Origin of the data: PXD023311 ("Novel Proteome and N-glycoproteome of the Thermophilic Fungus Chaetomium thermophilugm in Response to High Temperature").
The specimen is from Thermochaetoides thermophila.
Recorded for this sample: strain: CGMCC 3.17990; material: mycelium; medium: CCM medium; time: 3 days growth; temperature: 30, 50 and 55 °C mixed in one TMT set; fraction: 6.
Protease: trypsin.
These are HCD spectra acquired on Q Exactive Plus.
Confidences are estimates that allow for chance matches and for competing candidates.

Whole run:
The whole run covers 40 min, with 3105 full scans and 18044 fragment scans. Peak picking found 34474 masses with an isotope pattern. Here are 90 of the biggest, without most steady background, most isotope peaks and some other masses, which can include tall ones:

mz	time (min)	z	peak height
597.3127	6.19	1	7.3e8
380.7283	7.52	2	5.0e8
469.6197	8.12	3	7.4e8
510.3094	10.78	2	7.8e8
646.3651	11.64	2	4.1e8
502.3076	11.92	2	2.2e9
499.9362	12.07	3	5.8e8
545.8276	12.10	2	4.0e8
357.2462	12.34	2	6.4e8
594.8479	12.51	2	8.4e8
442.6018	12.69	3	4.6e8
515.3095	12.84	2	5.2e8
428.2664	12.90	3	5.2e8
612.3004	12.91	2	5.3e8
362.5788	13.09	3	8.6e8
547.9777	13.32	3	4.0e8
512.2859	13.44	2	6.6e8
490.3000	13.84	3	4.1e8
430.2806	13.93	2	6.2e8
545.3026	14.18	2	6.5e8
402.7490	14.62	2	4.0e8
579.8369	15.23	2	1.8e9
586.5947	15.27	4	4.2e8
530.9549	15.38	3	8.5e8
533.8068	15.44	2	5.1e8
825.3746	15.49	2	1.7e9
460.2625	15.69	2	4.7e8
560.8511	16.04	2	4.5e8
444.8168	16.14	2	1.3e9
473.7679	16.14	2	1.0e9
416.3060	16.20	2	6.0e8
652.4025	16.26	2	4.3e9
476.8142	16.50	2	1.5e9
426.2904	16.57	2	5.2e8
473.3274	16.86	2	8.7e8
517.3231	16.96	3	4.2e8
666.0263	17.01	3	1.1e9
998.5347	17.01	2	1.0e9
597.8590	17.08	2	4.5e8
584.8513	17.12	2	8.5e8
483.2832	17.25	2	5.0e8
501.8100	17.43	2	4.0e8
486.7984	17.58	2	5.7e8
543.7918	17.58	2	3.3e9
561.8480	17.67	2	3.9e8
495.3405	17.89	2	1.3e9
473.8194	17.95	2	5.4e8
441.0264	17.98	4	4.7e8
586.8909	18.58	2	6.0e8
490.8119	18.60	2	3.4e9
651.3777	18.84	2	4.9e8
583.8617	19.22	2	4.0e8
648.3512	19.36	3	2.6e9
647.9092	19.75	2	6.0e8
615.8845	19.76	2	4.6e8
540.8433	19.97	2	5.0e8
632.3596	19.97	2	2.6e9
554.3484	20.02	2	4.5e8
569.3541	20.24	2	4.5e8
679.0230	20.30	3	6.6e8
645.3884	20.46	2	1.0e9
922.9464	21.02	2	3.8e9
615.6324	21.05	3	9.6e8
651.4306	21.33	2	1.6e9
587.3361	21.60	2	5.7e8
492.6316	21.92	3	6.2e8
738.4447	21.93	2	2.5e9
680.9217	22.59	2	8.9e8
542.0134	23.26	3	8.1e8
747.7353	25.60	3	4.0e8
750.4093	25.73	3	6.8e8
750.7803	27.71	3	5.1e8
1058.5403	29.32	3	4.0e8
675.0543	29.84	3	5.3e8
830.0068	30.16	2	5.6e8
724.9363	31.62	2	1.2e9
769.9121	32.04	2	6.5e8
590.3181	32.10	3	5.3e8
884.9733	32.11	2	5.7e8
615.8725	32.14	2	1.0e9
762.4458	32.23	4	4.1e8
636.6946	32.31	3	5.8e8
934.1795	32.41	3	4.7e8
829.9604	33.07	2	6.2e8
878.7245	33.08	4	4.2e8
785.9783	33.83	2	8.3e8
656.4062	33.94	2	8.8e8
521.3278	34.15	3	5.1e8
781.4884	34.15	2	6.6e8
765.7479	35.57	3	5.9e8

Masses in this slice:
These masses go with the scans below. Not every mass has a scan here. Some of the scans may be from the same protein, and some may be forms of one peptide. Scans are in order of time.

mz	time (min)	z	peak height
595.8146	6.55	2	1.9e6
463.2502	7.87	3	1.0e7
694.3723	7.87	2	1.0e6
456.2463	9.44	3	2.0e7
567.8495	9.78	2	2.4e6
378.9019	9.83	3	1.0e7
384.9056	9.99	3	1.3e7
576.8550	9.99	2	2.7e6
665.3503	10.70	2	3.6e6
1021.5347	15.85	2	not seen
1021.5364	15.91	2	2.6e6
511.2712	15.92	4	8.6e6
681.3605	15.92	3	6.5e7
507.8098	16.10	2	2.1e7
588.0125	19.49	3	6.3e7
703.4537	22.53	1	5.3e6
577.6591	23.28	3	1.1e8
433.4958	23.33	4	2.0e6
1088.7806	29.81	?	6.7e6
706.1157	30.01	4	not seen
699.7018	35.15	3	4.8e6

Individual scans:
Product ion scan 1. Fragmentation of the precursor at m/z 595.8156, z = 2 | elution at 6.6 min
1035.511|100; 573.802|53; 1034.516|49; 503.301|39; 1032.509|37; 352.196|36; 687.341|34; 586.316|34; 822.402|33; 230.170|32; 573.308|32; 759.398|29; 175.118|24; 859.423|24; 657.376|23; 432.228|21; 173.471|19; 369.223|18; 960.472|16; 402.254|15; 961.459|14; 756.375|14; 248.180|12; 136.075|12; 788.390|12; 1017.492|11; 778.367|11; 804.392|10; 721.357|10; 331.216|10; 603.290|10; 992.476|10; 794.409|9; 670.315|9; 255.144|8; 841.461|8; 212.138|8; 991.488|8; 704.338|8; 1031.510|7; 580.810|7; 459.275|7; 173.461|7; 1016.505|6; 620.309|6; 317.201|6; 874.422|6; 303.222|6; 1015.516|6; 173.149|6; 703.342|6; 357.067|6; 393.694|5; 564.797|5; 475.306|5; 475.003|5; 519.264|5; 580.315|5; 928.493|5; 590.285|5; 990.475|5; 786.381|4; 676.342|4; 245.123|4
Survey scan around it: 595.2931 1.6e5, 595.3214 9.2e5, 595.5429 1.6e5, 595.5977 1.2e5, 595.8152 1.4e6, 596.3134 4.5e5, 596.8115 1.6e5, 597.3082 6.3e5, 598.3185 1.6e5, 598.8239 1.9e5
Interpreted peaks:
m/z 175.118: y1
m/z 230.170: cleaved tag
m/z 255.144: y2-NH3
m/z 317.201: b1
m/z 352.196: y3-NH3
m/z 369.223: y3
m/z 432.228: b2
m/z 519.264: b3
m/z 620.309: b4
m/z 703.342: b5-H2O
m/z 721.357: b5
m/z 759.398: y7
m/z 794.409: a6
m/z 804.392: b6-H2O
m/z 822.402: b6
m/z 874.422: y8
m/z 1016.505: b8
Interpretation: [TMT6plex]-SDSTTTPPR
Probability correct: 99%

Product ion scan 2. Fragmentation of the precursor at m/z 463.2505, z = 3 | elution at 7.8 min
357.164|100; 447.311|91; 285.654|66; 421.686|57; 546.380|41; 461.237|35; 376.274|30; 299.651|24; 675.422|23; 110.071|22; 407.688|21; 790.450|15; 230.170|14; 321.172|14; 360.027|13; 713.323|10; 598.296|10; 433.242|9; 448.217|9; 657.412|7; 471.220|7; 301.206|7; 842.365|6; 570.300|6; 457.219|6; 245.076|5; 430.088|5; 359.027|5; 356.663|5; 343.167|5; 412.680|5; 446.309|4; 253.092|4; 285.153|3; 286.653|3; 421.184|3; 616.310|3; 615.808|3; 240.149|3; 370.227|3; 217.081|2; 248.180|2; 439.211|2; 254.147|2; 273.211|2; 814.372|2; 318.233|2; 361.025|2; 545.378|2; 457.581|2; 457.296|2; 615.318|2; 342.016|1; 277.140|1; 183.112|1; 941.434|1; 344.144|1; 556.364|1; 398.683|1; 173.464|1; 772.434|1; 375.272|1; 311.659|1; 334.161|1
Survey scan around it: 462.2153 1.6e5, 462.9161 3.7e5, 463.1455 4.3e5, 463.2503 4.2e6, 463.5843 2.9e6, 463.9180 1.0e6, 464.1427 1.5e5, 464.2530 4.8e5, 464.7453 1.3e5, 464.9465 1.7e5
Interpreted peaks:
m/z 110.071: imm. H
m/z 217.081: DE-CO internal
m/z 230.170: cleaved tag
m/z 245.076: DE internal
m/z 253.092: HD internal
m/z 273.211: a1
m/z 299.651: b3++
m/z 301.206: b1
m/z 344.144: DEV internal
m/z 357.164: b4++
m/z 376.274: y1
m/z 412.680: b5-H2O++
m/z 421.686: b5++
m/z 433.242: a2
m/z 447.311: y2
m/z 461.237: b2
m/z 471.220: b6++
m/z 546.380: y3
m/z 570.300: a3
m/z 598.296: b3
m/z 657.412: y4-H2O
m/z 675.422: y4
m/z 713.323: b4
m/z 772.434: y5-H2O
m/z 790.450: y5
m/z 814.372: a5
m/z 842.365: b5
m/z 941.434: b6
Interpretation: [TMT6plex]-AC[Carbamidomethyl]HDEVAK[TMT6plex]
Probability correct: 99%

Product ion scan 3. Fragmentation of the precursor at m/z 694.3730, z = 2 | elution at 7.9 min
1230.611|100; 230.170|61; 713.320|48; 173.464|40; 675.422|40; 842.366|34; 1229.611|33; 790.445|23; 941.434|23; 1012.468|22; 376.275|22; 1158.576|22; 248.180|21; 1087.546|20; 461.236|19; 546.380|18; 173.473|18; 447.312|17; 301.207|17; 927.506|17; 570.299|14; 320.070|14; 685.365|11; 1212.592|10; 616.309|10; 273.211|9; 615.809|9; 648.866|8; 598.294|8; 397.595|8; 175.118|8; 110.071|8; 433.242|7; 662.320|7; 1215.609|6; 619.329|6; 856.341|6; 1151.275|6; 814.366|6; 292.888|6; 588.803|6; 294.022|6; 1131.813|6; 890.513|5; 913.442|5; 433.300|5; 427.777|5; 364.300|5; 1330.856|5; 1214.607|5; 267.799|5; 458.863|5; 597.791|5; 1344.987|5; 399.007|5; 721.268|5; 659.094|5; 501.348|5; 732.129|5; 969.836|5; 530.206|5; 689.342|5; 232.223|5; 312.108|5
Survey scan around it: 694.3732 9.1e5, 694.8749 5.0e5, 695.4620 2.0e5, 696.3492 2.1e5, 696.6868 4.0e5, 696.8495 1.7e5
Same neutral mass as scan 2, at another charge and at about the same time. Recurring here: that scan's b4, b5, b6, y1, y2, y3, y4 and y5.
Interpreted peaks:
m/z 110.071: imm. H
m/z 230.170: cleaved tag
m/z 273.211: a1
m/z 301.207: b1
m/z 376.275: y1
m/z 433.242: a2
m/z 447.312: y2
m/z 461.236: b2
m/z 546.380: y3
m/z 570.299: a3
m/z 598.294: b3
m/z 675.422: y4
m/z 685.365: p-H2O++
m/z 713.320: b4
m/z 790.445: y5
m/z 814.366: a5
m/z 842.366: b5
m/z 913.442: a6
m/z 927.506: y6
m/z 941.434: b6
m/z 1012.468: b7
m/z 1087.546: y7
Interpretation: [TMT6plex]-AC[Carbamidomethyl]HDEVAK[TMT6plex]
Probability correct: 99%

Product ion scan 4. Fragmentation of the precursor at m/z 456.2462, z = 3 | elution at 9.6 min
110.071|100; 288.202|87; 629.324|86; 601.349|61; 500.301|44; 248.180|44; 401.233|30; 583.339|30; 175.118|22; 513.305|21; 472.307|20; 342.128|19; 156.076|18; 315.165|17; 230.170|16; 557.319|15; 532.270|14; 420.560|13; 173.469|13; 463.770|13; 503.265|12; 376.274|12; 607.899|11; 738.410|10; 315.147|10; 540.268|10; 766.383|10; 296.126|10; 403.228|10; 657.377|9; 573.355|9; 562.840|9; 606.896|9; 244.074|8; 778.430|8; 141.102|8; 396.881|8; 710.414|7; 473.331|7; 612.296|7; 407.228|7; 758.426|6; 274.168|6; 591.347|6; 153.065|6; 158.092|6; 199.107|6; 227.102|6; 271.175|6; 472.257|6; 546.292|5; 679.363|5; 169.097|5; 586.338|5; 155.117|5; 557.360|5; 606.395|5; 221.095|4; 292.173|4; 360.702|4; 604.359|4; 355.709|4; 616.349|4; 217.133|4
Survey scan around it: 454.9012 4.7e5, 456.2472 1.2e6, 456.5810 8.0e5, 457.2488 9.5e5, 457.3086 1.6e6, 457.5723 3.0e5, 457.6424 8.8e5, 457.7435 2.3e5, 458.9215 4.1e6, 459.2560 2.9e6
Interpreted peaks:
m/z 110.071: imm. H
m/z 158.092: y1-NH3
m/z 175.118: y1
m/z 199.107: PE-CO internal
m/z 227.102: PE internal
m/z 230.170: cleaved tag
m/z 271.175: y2-NH3
m/z 288.202: y2
m/z 315.165: y5++
m/z 342.128: PED internal
m/z 360.702: b5-H2O++
m/z 401.233: b2
m/z 403.228: y3
m/z 472.307: a3
m/z 500.301: b3
m/z 532.270: y4
m/z 540.268: b8++
m/z 573.355: a4
m/z 583.339: b4-H2O
m/z 601.349: b4
m/z 612.296: y5-NH3
m/z 629.324: y5
m/z 710.414: a5
m/z 738.410: b5
m/z 766.383: y6
Interpretation: [TMT6plex]-GNVTHPEDLR
Probability correct: 99%

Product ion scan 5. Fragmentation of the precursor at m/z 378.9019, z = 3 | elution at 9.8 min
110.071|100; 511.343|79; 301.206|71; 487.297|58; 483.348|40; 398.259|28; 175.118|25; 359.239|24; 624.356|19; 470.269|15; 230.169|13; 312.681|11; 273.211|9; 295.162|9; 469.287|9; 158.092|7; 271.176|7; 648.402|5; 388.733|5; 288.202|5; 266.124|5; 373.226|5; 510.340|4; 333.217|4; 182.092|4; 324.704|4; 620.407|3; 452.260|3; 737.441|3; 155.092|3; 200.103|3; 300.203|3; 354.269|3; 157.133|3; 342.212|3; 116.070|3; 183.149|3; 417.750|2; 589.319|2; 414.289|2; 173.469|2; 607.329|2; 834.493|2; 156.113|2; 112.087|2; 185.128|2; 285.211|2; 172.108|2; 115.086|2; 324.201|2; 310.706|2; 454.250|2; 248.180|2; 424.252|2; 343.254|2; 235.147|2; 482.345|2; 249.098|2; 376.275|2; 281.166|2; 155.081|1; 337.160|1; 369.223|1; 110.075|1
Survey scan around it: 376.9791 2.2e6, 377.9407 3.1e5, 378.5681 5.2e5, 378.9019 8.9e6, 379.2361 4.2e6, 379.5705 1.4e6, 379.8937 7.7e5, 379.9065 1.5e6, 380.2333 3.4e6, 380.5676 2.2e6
Interpreted peaks:
m/z 110.071: imm. H
m/z 112.087: imm. R-NH3
m/z 157.133: AL-CO internal
m/z 158.092: y1-NH3
m/z 172.108: QA-CO internal
m/z 175.118: y1
m/z 185.128: AL internal
m/z 200.103: QA internal
m/z 230.169: cleaved tag
m/z 266.124: HQ internal
m/z 271.176: y2-NH3
m/z 273.211: a1
m/z 288.202: y2
m/z 301.206: b1
m/z 312.681: y5++
m/z 324.704: b4++
m/z 337.160: HQA internal
m/z 342.212: y3-NH3
m/z 359.239: y3
m/z 369.223: y6++
m/z 373.226: p-NH3+++
m/z 388.733: b5++
m/z 398.259: b2
m/z 417.750: y7++
m/z 424.252: b6++
m/z 469.287: y4-H2O
m/z 470.269: y4-NH3
m/z 483.348: a3
m/z 487.297: y4
m/z 511.343: b3
m/z 607.329: y5-NH3
m/z 620.407: a4
m/z 624.356: y5
m/z 648.402: b4
m/z 737.441: y6
m/z 834.493: y7
Interpretation: [TMT6plex]-APLHQALR
Probability correct: 99%

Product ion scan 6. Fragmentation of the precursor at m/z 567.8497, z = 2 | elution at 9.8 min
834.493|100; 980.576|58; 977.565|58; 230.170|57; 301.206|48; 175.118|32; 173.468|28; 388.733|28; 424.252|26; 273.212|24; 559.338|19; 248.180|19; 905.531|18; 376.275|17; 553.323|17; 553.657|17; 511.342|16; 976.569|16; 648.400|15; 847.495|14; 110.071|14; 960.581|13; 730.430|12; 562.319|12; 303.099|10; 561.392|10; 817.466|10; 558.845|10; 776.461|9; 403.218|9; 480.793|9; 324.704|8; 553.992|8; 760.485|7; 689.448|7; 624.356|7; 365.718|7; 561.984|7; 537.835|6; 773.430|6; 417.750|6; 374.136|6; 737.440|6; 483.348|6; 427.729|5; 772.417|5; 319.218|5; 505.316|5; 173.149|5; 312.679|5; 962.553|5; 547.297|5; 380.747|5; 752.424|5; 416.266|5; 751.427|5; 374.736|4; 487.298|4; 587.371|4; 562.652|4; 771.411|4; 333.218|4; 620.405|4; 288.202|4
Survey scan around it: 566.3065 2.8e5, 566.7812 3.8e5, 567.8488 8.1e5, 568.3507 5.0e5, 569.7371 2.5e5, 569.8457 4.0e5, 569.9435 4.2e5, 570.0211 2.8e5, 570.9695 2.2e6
Same neutral mass as scan 5, at another charge and at about the same time. The peaks in common include scan 5's y1, y2, y4, y5, y5++, y6, y7 and y7++.
Interpreted peaks:
m/z 110.071: imm. H
m/z 175.118: y1
m/z 230.170: cleaved tag
m/z 273.212: a1
m/z 288.202: y2
m/z 301.206: b1
m/z 312.679: y5++
m/z 324.704: b4++
m/z 388.733: b5++
m/z 417.750: y7++
m/z 424.252: b6++
m/z 480.793: b7++
m/z 483.348: a3
m/z 487.298: y4
m/z 511.342: b3
m/z 547.297: PLHQA internal
m/z 558.845: p-H2O++
m/z 559.338: p-NH3++
m/z 620.405: a4
m/z 624.356: y5
m/z 648.400: b4
m/z 737.440: y6
m/z 776.461: b5
m/z 817.466: y7-NH3
m/z 834.493: y7
m/z 847.495: b6
m/z 960.581: b7
Interpretation: [TMT6plex]-APLHQALR
Probability correct: 99%

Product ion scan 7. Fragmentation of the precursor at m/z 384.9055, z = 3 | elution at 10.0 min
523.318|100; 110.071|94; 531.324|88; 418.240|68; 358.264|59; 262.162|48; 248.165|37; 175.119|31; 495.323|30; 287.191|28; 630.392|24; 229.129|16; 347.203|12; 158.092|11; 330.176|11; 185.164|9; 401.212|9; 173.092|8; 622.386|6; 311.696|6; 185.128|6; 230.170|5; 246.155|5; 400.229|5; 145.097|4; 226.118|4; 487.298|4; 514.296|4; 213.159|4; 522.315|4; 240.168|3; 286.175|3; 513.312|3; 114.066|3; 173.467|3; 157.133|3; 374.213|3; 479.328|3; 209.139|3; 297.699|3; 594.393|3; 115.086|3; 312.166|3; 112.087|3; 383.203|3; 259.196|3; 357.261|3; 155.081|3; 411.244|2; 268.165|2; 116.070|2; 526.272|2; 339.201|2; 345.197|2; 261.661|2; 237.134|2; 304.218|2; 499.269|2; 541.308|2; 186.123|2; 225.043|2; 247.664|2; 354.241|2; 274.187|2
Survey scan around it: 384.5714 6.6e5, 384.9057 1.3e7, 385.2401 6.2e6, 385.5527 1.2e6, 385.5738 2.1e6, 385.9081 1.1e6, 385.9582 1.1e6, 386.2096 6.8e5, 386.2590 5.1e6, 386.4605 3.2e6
Interpreted peaks:
m/z 110.071: imm. H
m/z 112.087: imm. R-NH3
m/z 145.097: AT-CO internal
m/z 155.081: AT-H2O internal
m/z 157.133: IA-CO internal
m/z 158.092: y1-NH3
m/z 173.092: AT internal
m/z 175.119: y1
m/z 185.128: IA internal
m/z 185.164: VI-CO internal
m/z 209.139: VH-CO internal
m/z 213.159: VI internal
m/z 229.129: y2-NH3
m/z 230.170: cleaved tag
m/z 237.134: VH internal
m/z 246.155: y2
m/z 259.196: a1
m/z 262.162: b3++
m/z 268.165: IAT-H2O internal
m/z 286.175: IAT internal
m/z 287.191: b1
m/z 311.696: b4++
m/z 330.176: y3-NH3
m/z 347.203: y3
m/z 358.264: a2
m/z 400.229: y4-H2O
m/z 401.212: y4-NH3
m/z 418.240: y4
m/z 495.323: a3
m/z 513.312: y5-H2O
m/z 514.296: y5-NH3
m/z 523.318: b3
m/z 531.324: y5
m/z 594.393: a4
m/z 622.386: b4
m/z 630.392: y6
Interpretation: [TMT6plex]-GVHVIATAR
Probability correct: 99%

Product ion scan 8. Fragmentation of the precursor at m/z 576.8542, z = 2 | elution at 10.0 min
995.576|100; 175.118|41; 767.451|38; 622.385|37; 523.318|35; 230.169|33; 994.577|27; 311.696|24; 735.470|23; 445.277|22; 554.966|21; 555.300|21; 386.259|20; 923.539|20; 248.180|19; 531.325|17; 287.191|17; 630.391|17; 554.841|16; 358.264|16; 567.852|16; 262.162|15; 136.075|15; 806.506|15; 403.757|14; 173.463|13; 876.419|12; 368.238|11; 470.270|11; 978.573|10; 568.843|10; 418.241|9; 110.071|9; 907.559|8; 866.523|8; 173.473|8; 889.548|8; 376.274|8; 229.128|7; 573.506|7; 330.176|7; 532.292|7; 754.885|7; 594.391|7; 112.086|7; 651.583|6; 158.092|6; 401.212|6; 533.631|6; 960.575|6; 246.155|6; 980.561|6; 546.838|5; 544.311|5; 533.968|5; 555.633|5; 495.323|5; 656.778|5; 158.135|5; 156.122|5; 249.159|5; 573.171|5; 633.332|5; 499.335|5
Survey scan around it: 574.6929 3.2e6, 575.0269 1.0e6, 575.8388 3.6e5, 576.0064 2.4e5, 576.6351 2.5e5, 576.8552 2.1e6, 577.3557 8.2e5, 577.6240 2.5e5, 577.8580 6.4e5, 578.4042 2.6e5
The same neutral mass as scan 7, in a different charge state and at about the same time. The peaks in common include scan 7's b3, b4, b4++, y1, y2, y4, y5 and y6.
Interpreted peaks:
m/z 110.071: imm. H
m/z 112.086: imm. R-NH3
m/z 158.092: y1-NH3
m/z 175.118: y1
m/z 229.128: y2-NH3
m/z 230.169: cleaved tag
m/z 246.155: y2
m/z 287.191: b1
m/z 311.696: b4++
m/z 330.176: y3-NH3
m/z 358.264: a2
m/z 368.238: b5++
m/z 386.259: b2
m/z 401.212: y4-NH3
m/z 403.757: b6++
m/z 418.241: y4
m/z 445.277: b7-H2O++
m/z 495.323: a3
m/z 523.318: b3
m/z 531.325: y5
m/z 567.852: p-H2O++
m/z 594.391: a4
m/z 622.385: b4
m/z 630.391: y6
m/z 735.470: b5
m/z 767.451: y7
m/z 806.506: b6
m/z 866.523: y8
m/z 889.548: b7-H2O
m/z 907.559: b7
m/z 960.575: b8-H2O
Interpretation: [TMT6plex]-GVHVIATAR
Probability correct: 99%

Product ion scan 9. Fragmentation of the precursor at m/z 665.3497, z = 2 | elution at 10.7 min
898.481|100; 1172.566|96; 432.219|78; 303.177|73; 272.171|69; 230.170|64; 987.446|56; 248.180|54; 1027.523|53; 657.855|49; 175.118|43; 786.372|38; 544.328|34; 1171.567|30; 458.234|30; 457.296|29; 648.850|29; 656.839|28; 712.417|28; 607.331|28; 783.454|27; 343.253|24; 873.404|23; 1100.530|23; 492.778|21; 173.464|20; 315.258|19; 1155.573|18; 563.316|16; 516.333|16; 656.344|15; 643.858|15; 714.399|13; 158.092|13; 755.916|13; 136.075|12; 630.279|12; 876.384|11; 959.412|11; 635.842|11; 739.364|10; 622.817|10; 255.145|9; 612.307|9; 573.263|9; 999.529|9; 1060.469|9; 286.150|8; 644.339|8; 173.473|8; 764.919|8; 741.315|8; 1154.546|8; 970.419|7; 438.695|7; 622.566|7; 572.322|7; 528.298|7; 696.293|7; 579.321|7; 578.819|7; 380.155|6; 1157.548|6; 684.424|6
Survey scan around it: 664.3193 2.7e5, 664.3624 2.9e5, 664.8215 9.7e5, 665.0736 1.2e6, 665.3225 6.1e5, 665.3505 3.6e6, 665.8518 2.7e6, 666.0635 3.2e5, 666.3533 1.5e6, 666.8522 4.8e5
Interpreted peaks:
m/z 158.092: y1-NH3
m/z 175.118: y1
m/z 230.170: cleaved tag
m/z 286.150: y2-NH3
m/z 303.177: y2
m/z 315.258: a1
m/z 343.253: b1
m/z 432.219: y3
m/z 457.296: b2
m/z 516.333: a3
m/z 544.328: b3
m/z 656.344: p-H2O++
m/z 656.839: p-NH3++
m/z 684.424: a5
m/z 712.417: b5
m/z 783.454: b6
m/z 786.372: y7
m/z 873.404: y8
m/z 898.481: b7
m/z 970.419: y9-NH3
m/z 987.446: y9
m/z 999.529: a8
m/z 1027.523: b8
m/z 1155.573: b9
Interpretation: [TMT6plex]-LNSPAADEQR
Probability correct: 99%

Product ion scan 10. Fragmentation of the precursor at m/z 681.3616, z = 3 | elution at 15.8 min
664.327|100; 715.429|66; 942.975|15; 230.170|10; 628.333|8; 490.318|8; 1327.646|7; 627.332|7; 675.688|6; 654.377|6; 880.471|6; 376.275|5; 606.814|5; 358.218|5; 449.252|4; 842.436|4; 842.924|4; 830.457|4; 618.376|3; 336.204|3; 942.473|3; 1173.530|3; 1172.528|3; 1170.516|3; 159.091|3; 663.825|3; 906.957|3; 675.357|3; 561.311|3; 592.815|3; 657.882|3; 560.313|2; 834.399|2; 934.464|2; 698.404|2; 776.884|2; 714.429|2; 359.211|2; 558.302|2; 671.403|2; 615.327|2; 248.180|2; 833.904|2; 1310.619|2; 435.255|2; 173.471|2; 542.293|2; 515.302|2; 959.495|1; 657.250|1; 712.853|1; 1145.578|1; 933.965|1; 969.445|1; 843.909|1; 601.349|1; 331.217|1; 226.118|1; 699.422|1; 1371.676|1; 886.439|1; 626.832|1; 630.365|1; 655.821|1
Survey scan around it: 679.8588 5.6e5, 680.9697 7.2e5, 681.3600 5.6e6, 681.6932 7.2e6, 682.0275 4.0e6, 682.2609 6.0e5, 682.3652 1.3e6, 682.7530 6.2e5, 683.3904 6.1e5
Interpreted peaks:
m/z 159.091: imm. W
m/z 226.118: PQ internal
m/z 230.170: cleaved tag
m/z 331.217: a1
m/z 336.204: b4++
m/z 358.218: y4++
m/z 359.211: b1
m/z 376.275: y1
m/z 449.252: b6++
m/z 490.318: y2
m/z 515.302: b3
m/z 542.293: b7++
m/z 601.349: y3-NH3
m/z 606.814: b8++
m/z 618.376: y3
m/z 654.377: b4-NH3
m/z 657.250: PEWED internal
m/z 664.327: b9++
m/z 671.403: b4
m/z 675.357: p-H2O+++
m/z 675.688: p-NH3+++
m/z 698.404: y4-NH3
m/z 712.853: b10++
m/z 715.429: y4
m/z 776.884: b11++
m/z 830.457: y5
m/z 833.904: b12++
m/z 834.399: b12++ isotope
m/z 842.436: y12++
m/z 880.471: b6-NH3
m/z 942.473: y6-NH3
m/z 959.495: y6
m/z 1145.578: y7
m/z 1310.619: b9-NH3
m/z 1327.646: b9
m/z 1371.676: y9
Interpretation: [TMT6plex]-EGVRPEWEDPQNK[TMT6plex]
Probability correct: 99%

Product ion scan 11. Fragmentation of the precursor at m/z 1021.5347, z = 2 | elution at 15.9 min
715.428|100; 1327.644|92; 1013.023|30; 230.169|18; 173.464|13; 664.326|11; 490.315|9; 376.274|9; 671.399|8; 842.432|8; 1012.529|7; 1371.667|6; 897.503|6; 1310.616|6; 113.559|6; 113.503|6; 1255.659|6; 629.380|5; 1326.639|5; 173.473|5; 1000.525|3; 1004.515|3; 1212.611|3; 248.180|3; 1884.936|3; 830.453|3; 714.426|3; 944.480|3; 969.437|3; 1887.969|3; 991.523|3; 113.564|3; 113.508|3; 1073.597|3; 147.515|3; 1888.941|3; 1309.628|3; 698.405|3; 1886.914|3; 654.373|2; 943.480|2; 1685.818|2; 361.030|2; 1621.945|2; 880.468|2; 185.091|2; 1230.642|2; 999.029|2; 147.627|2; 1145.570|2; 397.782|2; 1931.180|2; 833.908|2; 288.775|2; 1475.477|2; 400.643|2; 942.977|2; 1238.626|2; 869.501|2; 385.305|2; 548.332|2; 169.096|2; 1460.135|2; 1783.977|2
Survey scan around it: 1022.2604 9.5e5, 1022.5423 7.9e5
Same neutral mass as scan 10, in a different charge state and at about the same time. Shared peaks include that scan's b12++, y1, y2, y4, y5, y7, y9 and y12++.
Interpreted peaks:
m/z 230.169: cleaved tag
m/z 376.274: y1
m/z 490.315: y2
m/z 654.373: b4-NH3
m/z 664.326: b9++
m/z 671.399: b4
m/z 698.405: y4-NH3
m/z 715.428: y4
m/z 830.453: y5
m/z 833.908: b12++
m/z 842.432: y12++
m/z 869.501: a6
m/z 880.468: b6-NH3
m/z 897.503: b6
m/z 1012.529: p-H2O++
m/z 1013.023: p-NH3++
m/z 1145.570: y7
m/z 1212.611: b8
m/z 1309.628: b9-H2O
m/z 1310.616: b9-NH3
m/z 1327.644: b9
m/z 1371.667: y9
Interpretation: [TMT6plex]-EGVRPEWEDPQNK[TMT6plex]
Probability correct: 99%

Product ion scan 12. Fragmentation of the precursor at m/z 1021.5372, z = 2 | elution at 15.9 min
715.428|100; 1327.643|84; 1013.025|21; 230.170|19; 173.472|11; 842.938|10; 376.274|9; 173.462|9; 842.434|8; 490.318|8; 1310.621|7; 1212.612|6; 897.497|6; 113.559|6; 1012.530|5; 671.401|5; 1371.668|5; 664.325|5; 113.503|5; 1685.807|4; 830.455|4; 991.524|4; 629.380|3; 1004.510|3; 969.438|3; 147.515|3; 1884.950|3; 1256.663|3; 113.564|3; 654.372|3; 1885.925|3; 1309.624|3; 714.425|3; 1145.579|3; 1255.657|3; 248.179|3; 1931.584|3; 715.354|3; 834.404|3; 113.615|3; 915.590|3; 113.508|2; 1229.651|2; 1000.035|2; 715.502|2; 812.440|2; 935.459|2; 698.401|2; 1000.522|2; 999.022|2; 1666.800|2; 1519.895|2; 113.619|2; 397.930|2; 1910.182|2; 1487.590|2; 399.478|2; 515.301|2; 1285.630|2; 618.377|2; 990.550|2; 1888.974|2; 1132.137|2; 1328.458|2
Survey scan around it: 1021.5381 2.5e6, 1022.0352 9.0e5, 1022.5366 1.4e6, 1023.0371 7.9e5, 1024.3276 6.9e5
Same neutral mass as scan 10, at another charge and at about the same time. Shared peaks include scan 10's y1, y2, y3, y4, y5, y7, y9 and y12++.
Interpreted peaks:
m/z 230.170: cleaved tag
m/z 376.274: y1
m/z 490.318: y2
m/z 515.301: b3
m/z 618.377: y3
m/z 654.372: b4-NH3
m/z 664.325: b9++
m/z 671.401: b4
m/z 698.401: y4-NH3
m/z 715.428: y4
m/z 812.440: y5-H2O
m/z 830.455: y5
m/z 842.434: y12++
m/z 842.938: y12++ isotope
m/z 897.497: b6
m/z 1012.530: p-H2O++
m/z 1013.025: p-NH3++
m/z 1145.579: y7
m/z 1212.612: b8
m/z 1309.624: b9-H2O
m/z 1310.621: b9-NH3
m/z 1327.643: b9
m/z 1371.668: y9
m/z 1666.800: b12
Interpretation: [TMT6plex]-EGVRPEWEDPQNK[TMT6plex]
Probability correct: 99%

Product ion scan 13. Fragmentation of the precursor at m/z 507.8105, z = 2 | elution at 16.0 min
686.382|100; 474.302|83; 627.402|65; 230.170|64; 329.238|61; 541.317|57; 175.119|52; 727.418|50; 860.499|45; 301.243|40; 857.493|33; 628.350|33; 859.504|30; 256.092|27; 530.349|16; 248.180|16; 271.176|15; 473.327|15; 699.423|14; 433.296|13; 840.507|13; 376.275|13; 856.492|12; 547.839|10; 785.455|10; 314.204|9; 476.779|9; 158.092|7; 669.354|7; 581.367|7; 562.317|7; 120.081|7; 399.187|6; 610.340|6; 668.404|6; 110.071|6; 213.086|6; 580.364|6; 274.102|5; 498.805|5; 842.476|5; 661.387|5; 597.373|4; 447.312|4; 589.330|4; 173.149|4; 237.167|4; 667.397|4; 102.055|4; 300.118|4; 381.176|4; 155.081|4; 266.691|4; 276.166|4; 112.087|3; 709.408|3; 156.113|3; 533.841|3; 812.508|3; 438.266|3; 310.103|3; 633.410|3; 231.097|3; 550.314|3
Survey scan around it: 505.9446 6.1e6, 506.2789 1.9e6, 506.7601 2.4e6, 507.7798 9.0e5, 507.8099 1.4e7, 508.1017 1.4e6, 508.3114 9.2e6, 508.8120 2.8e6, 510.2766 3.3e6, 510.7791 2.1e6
Interpreted peaks:
m/z 112.087: imm. R-NH3
m/z 158.092: y1-NH3
m/z 175.119: y1
m/z 213.086: PD internal
m/z 230.170: cleaved tag
m/z 271.176: y2-NH3
m/z 300.118: PDS internal
m/z 301.243: a1
m/z 329.238: b1
m/z 399.187: PDSV internal
m/z 474.302: y4
m/z 498.805: p-H2O++
m/z 541.317: b3
m/z 589.330: y5
m/z 610.340: b4-H2O
m/z 628.350: b4
m/z 669.354: y6-NH3
m/z 686.382: y6
m/z 699.423: a5
m/z 709.408: b5-H2O
m/z 727.418: b5
m/z 812.508: a6
m/z 840.507: b6
Interpretation: [TMT6plex]-VPDSVIR
Probability correct: 99%

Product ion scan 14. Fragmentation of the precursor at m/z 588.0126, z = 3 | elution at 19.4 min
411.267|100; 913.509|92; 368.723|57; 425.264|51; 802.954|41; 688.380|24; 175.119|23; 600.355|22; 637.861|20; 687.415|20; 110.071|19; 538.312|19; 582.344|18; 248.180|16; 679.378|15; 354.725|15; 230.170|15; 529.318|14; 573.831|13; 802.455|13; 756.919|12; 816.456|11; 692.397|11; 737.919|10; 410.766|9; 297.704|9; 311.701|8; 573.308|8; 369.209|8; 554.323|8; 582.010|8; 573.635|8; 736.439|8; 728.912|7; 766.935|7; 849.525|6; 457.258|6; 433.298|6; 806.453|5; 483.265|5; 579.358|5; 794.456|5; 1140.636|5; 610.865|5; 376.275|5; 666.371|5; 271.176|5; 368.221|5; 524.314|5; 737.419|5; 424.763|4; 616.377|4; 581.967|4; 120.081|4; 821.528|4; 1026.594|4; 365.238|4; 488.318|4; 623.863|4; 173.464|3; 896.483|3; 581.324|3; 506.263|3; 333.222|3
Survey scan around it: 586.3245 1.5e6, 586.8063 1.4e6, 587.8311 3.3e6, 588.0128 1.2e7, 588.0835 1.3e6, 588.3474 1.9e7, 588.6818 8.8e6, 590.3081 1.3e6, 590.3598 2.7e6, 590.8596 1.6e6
Interpreted peaks: none made
Interpretation: unassigned

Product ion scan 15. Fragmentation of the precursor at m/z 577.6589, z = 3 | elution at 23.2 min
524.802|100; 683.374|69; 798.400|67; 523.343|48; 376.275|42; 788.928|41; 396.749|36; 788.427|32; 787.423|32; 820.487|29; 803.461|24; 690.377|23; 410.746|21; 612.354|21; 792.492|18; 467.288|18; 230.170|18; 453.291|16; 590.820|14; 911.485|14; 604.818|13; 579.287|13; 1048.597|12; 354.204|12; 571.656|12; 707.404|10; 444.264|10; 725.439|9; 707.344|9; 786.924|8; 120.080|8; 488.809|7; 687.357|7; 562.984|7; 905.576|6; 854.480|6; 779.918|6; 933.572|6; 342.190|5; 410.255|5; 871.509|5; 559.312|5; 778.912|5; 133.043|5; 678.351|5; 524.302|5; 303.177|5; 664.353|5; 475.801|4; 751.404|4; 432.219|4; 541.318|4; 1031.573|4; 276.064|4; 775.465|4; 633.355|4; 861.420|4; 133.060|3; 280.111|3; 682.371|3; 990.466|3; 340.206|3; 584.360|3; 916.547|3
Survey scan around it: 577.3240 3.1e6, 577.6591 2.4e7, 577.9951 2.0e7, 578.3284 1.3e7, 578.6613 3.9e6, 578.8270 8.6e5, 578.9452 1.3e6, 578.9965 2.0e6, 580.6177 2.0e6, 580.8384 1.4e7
Interpreted peaks:
m/z 120.080: imm. F
m/z 133.043: imm. C(cam)
m/z 230.170: cleaved tag
m/z 276.064: DC[Carbamidomethyl] internal
m/z 342.190: y3++
m/z 354.204: b4++
m/z 376.275: y1
m/z 410.746: b5++
m/z 467.288: b6++
m/z 523.343: y2
m/z 524.802: b7++
m/z 571.656: p-H2O+++
m/z 604.818: b8++
m/z 633.355: b3-NH3
m/z 664.353: y9-H2O++
m/z 678.351: b9++
m/z 683.374: y3
m/z 690.377: b4-NH3
m/z 707.404: b4
m/z 792.492: a5
m/z 798.400: y4
m/z 803.461: b5-NH3
m/z 820.487: b5
m/z 905.576: a6
m/z 911.485: y5
m/z 916.547: b6-NH3
m/z 933.572: b6
m/z 1031.573: b7-NH3
m/z 1048.597: b7
Interpretation: [TMT6plex]-RYTGIIDC[Carbamidomethyl]FK[TMT6plex]
Probability correct: 99%

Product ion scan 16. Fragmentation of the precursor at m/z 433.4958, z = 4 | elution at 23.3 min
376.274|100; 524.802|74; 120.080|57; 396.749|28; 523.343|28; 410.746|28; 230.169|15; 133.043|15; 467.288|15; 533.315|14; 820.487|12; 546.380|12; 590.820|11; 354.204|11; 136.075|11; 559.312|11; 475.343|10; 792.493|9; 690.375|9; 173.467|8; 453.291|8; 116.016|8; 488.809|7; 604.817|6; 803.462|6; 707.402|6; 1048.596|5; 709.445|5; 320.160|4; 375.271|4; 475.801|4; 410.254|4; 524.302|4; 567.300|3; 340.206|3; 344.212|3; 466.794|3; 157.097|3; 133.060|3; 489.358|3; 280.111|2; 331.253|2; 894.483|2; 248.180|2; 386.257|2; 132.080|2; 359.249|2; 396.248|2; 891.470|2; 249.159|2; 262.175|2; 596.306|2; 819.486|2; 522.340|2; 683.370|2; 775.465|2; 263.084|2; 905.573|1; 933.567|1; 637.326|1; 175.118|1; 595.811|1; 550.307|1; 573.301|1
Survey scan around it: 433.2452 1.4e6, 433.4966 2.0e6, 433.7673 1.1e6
The same neutral mass as scan 15, at another charge and at about the same time. Shared peaks include scan 15's b6, b6++, b7, b7++, b8++, y1, y2 and y3.
Interpreted peaks:
m/z 120.080: imm. F
m/z 133.043: imm. C(cam)
m/z 136.075: imm. Y
m/z 230.169: cleaved tag
m/z 262.175: y2++
m/z 354.204: b4++
m/z 359.249: y1-NH3
m/z 376.274: y1
m/z 410.746: b5++
m/z 467.288: b6++
m/z 523.343: y2
m/z 524.802: b7++
m/z 595.811: b8-H2O++
m/z 596.306: b8-NH3++
m/z 604.817: b8++
m/z 683.370: y3
m/z 690.375: b4-NH3
m/z 707.402: b4
m/z 792.493: a5
m/z 803.462: b5-NH3
m/z 820.487: b5
m/z 905.573: a6
m/z 933.567: b6
m/z 1048.596: b7
Interpretation: [TMT6plex]-RYTGIIDC[Carbamidomethyl]FK[TMT6plex]
Probability correct: 99%

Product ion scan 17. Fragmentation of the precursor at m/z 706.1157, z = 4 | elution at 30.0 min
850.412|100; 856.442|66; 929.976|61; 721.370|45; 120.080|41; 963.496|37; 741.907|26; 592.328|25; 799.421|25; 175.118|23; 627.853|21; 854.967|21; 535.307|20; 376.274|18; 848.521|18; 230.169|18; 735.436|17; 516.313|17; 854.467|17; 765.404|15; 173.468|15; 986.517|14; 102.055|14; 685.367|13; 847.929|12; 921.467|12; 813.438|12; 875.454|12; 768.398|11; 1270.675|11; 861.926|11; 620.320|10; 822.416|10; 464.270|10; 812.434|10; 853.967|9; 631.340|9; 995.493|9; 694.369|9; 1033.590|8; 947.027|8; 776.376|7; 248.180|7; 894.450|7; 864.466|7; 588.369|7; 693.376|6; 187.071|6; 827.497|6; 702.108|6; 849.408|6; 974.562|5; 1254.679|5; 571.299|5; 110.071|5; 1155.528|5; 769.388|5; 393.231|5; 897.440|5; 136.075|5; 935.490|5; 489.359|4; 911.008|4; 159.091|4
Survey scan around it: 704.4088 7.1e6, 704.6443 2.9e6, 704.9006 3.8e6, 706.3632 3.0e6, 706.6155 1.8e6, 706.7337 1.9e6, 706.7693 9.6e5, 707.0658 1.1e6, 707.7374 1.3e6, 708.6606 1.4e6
Interpreted peaks:
m/z 102.055: imm. E
m/z 110.071: imm. H
m/z 120.080: imm. F
m/z 136.075: imm. Y
m/z 175.118: y1
m/z 187.071: GE internal
m/z 230.169: cleaved tag
m/z 393.231: b1
m/z 464.270: b2
m/z 516.313: y4
m/z 535.307: b3
m/z 571.299: y12+++
m/z 592.328: b4
m/z 620.320: y13+++
m/z 627.853: y8++
m/z 631.340: y5
m/z 685.367: y9++
m/z 693.376: a5
m/z 721.370: b5
m/z 741.907: y10++
m/z 768.398: y6
m/z 769.388: b16+++
m/z 799.421: y11++
m/z 822.416: a6
m/z 847.929: y12-NH3++
m/z 850.412: b6
m/z 856.442: y12++
m/z 897.440: y7
m/z 921.467: y13-NH3++
m/z 929.976: y13++
m/z 963.496: b7
m/z 986.517: y14++
Interpretation: [TMT6plex]-YAAGEELFNDLDK[TMT6plex]EHDLLDR
Probability correct: 99%

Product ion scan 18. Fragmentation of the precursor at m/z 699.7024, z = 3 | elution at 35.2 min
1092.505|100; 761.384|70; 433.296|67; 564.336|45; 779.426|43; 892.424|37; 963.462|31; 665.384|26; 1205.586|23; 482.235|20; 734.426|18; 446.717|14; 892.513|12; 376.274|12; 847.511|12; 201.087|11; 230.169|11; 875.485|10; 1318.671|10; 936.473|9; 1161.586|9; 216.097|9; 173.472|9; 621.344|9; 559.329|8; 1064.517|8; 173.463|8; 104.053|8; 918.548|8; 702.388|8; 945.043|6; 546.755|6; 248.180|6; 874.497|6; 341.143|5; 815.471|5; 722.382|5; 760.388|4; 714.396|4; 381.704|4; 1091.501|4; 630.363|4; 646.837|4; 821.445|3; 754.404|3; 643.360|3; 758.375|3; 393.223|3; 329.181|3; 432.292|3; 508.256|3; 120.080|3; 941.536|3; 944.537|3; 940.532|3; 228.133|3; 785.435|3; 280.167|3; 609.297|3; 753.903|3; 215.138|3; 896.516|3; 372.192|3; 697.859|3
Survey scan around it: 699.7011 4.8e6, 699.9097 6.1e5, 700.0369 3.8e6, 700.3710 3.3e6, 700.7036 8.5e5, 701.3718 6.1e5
Interpreted peaks:
m/z 104.053: imm. M
m/z 201.087: AE internal
m/z 215.138: TL internal
m/z 216.097: NT internal
m/z 228.133: LN internal
m/z 230.169: cleaved tag
m/z 329.181: LNT internal
m/z 376.274: y1
m/z 381.704: y5-NH3++
m/z 433.296: y2
m/z 559.329: b3
m/z 564.336: y3
m/z 665.384: y4
m/z 761.384: b5
m/z 779.426: y5
m/z 874.497: y6-H2O
m/z 875.485: y6-NH3
m/z 892.424: b6
m/z 892.513: y6
m/z 963.462: b7
m/z 1092.505: b8
m/z 1205.586: b9
m/z 1318.671: b10
Interpretation: [TMT6plex]-DTLSDMAELLNTMGK[TMT6plex]
Probability correct: 99%

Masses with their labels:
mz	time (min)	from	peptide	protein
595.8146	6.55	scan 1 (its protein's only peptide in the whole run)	[TMT6plex]-SDSTTTPPR	MICOS complex subunit MIC10 (G0S4I4) (rests on one peptide)
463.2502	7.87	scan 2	[TMT6plex]-AC[Carbamidomethyl]HDEVAK[TMT6plex]	Acylglycerone-phosphate reductase-like protein (G0S7W7)
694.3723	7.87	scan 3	[TMT6plex]-AC[Carbamidomethyl]HDEVAK[TMT6plex]	Acylglycerone-phosphate reductase-like protein (G0S7W7)
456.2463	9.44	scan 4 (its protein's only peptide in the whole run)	[TMT6plex]-GNVTHPEDLR	ethanolamine kinase (G0S0G1) (rests on one peptide)
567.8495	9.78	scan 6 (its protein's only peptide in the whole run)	[TMT6plex]-APLHQALR	Uncharacterized protein (G0S8W0) (rests on one peptide)
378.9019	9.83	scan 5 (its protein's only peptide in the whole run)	[TMT6plex]-APLHQALR	Uncharacterized protein (G0S8W0) (rests on one peptide)
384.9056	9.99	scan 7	[TMT6plex]-GVHVIATAR	Acylglycerone-phosphate reductase-like protein (G0S7W7)
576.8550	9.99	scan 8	[TMT6plex]-GVHVIATAR	Acylglycerone-phosphate reductase-like protein (G0S7W7)
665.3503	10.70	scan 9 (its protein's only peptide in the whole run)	[TMT6plex]-LNSPAADEQR	Nudix hydrolase domain-containing protein (G0S8S3) (rests on one peptide)
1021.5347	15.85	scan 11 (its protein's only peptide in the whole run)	[TMT6plex]-EGVRPEWEDPQNK[TMT6plex]	Eukaryotic translation initiation factor 4E-like protein (G0SCU4) (rests on one peptide)
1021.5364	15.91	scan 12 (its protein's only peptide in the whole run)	[TMT6plex]-EGVRPEWEDPQNK[TMT6plex]	Eukaryotic translation initiation factor 4E-like protein (G0SCU4) (rests on one peptide)
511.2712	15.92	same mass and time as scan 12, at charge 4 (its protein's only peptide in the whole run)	[TMT6plex]-EGVRPEWEDPQNK[TMT6plex]	Eukaryotic translation initiation factor 4E-like protein (G0SCU4) (rests on one peptide)
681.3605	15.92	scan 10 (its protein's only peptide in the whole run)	[TMT6plex]-EGVRPEWEDPQNK[TMT6plex]	Eukaryotic translation initiation factor 4E-like protein (G0SCU4) (rests on one peptide)
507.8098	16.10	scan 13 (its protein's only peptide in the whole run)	[TMT6plex]-VPDSVIR	Translocation protein (Sec66)-like protein (G0S0B5) (rests on one peptide)
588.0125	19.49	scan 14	unknown	-
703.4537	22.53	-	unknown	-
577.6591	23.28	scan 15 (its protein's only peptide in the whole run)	[TMT6plex]-RYTGIIDC[Carbamidomethyl]FK[TMT6plex]	ADP/ATP translocase (G0S1Y8) (rests on one peptide)
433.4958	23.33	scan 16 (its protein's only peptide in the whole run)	[TMT6plex]-RYTGIIDC[Carbamidomethyl]FK[TMT6plex]	ADP/ATP translocase (G0S1Y8) (rests on one peptide)
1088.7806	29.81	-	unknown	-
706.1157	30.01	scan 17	[TMT6plex]-YAAGEELFNDLDK[TMT6plex]EHDLLDR	Uncharacterized protein (G0S6X1)
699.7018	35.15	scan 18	[TMT6plex]-DTLSDMAELLNTMGK[TMT6plex]	Uncharacterized protein (G0S6X1)

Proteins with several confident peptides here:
- Scans 2, 3, 7 and 8: 2 peptides of Acylglycerone-phosphate reductase-like protein (CTHT_0037250, G0S7W7, Chaetomium thermophilum). These scans cover residues 32-40 and 68-75 of its 301 residues.
- Scans 17 and 18: 2 peptides of Uncharacterized protein (CTHT_0027170, G0S6X1, Chaetomium thermophilum). These scans cover residues 184-203 and 334-348 of its 544 residues.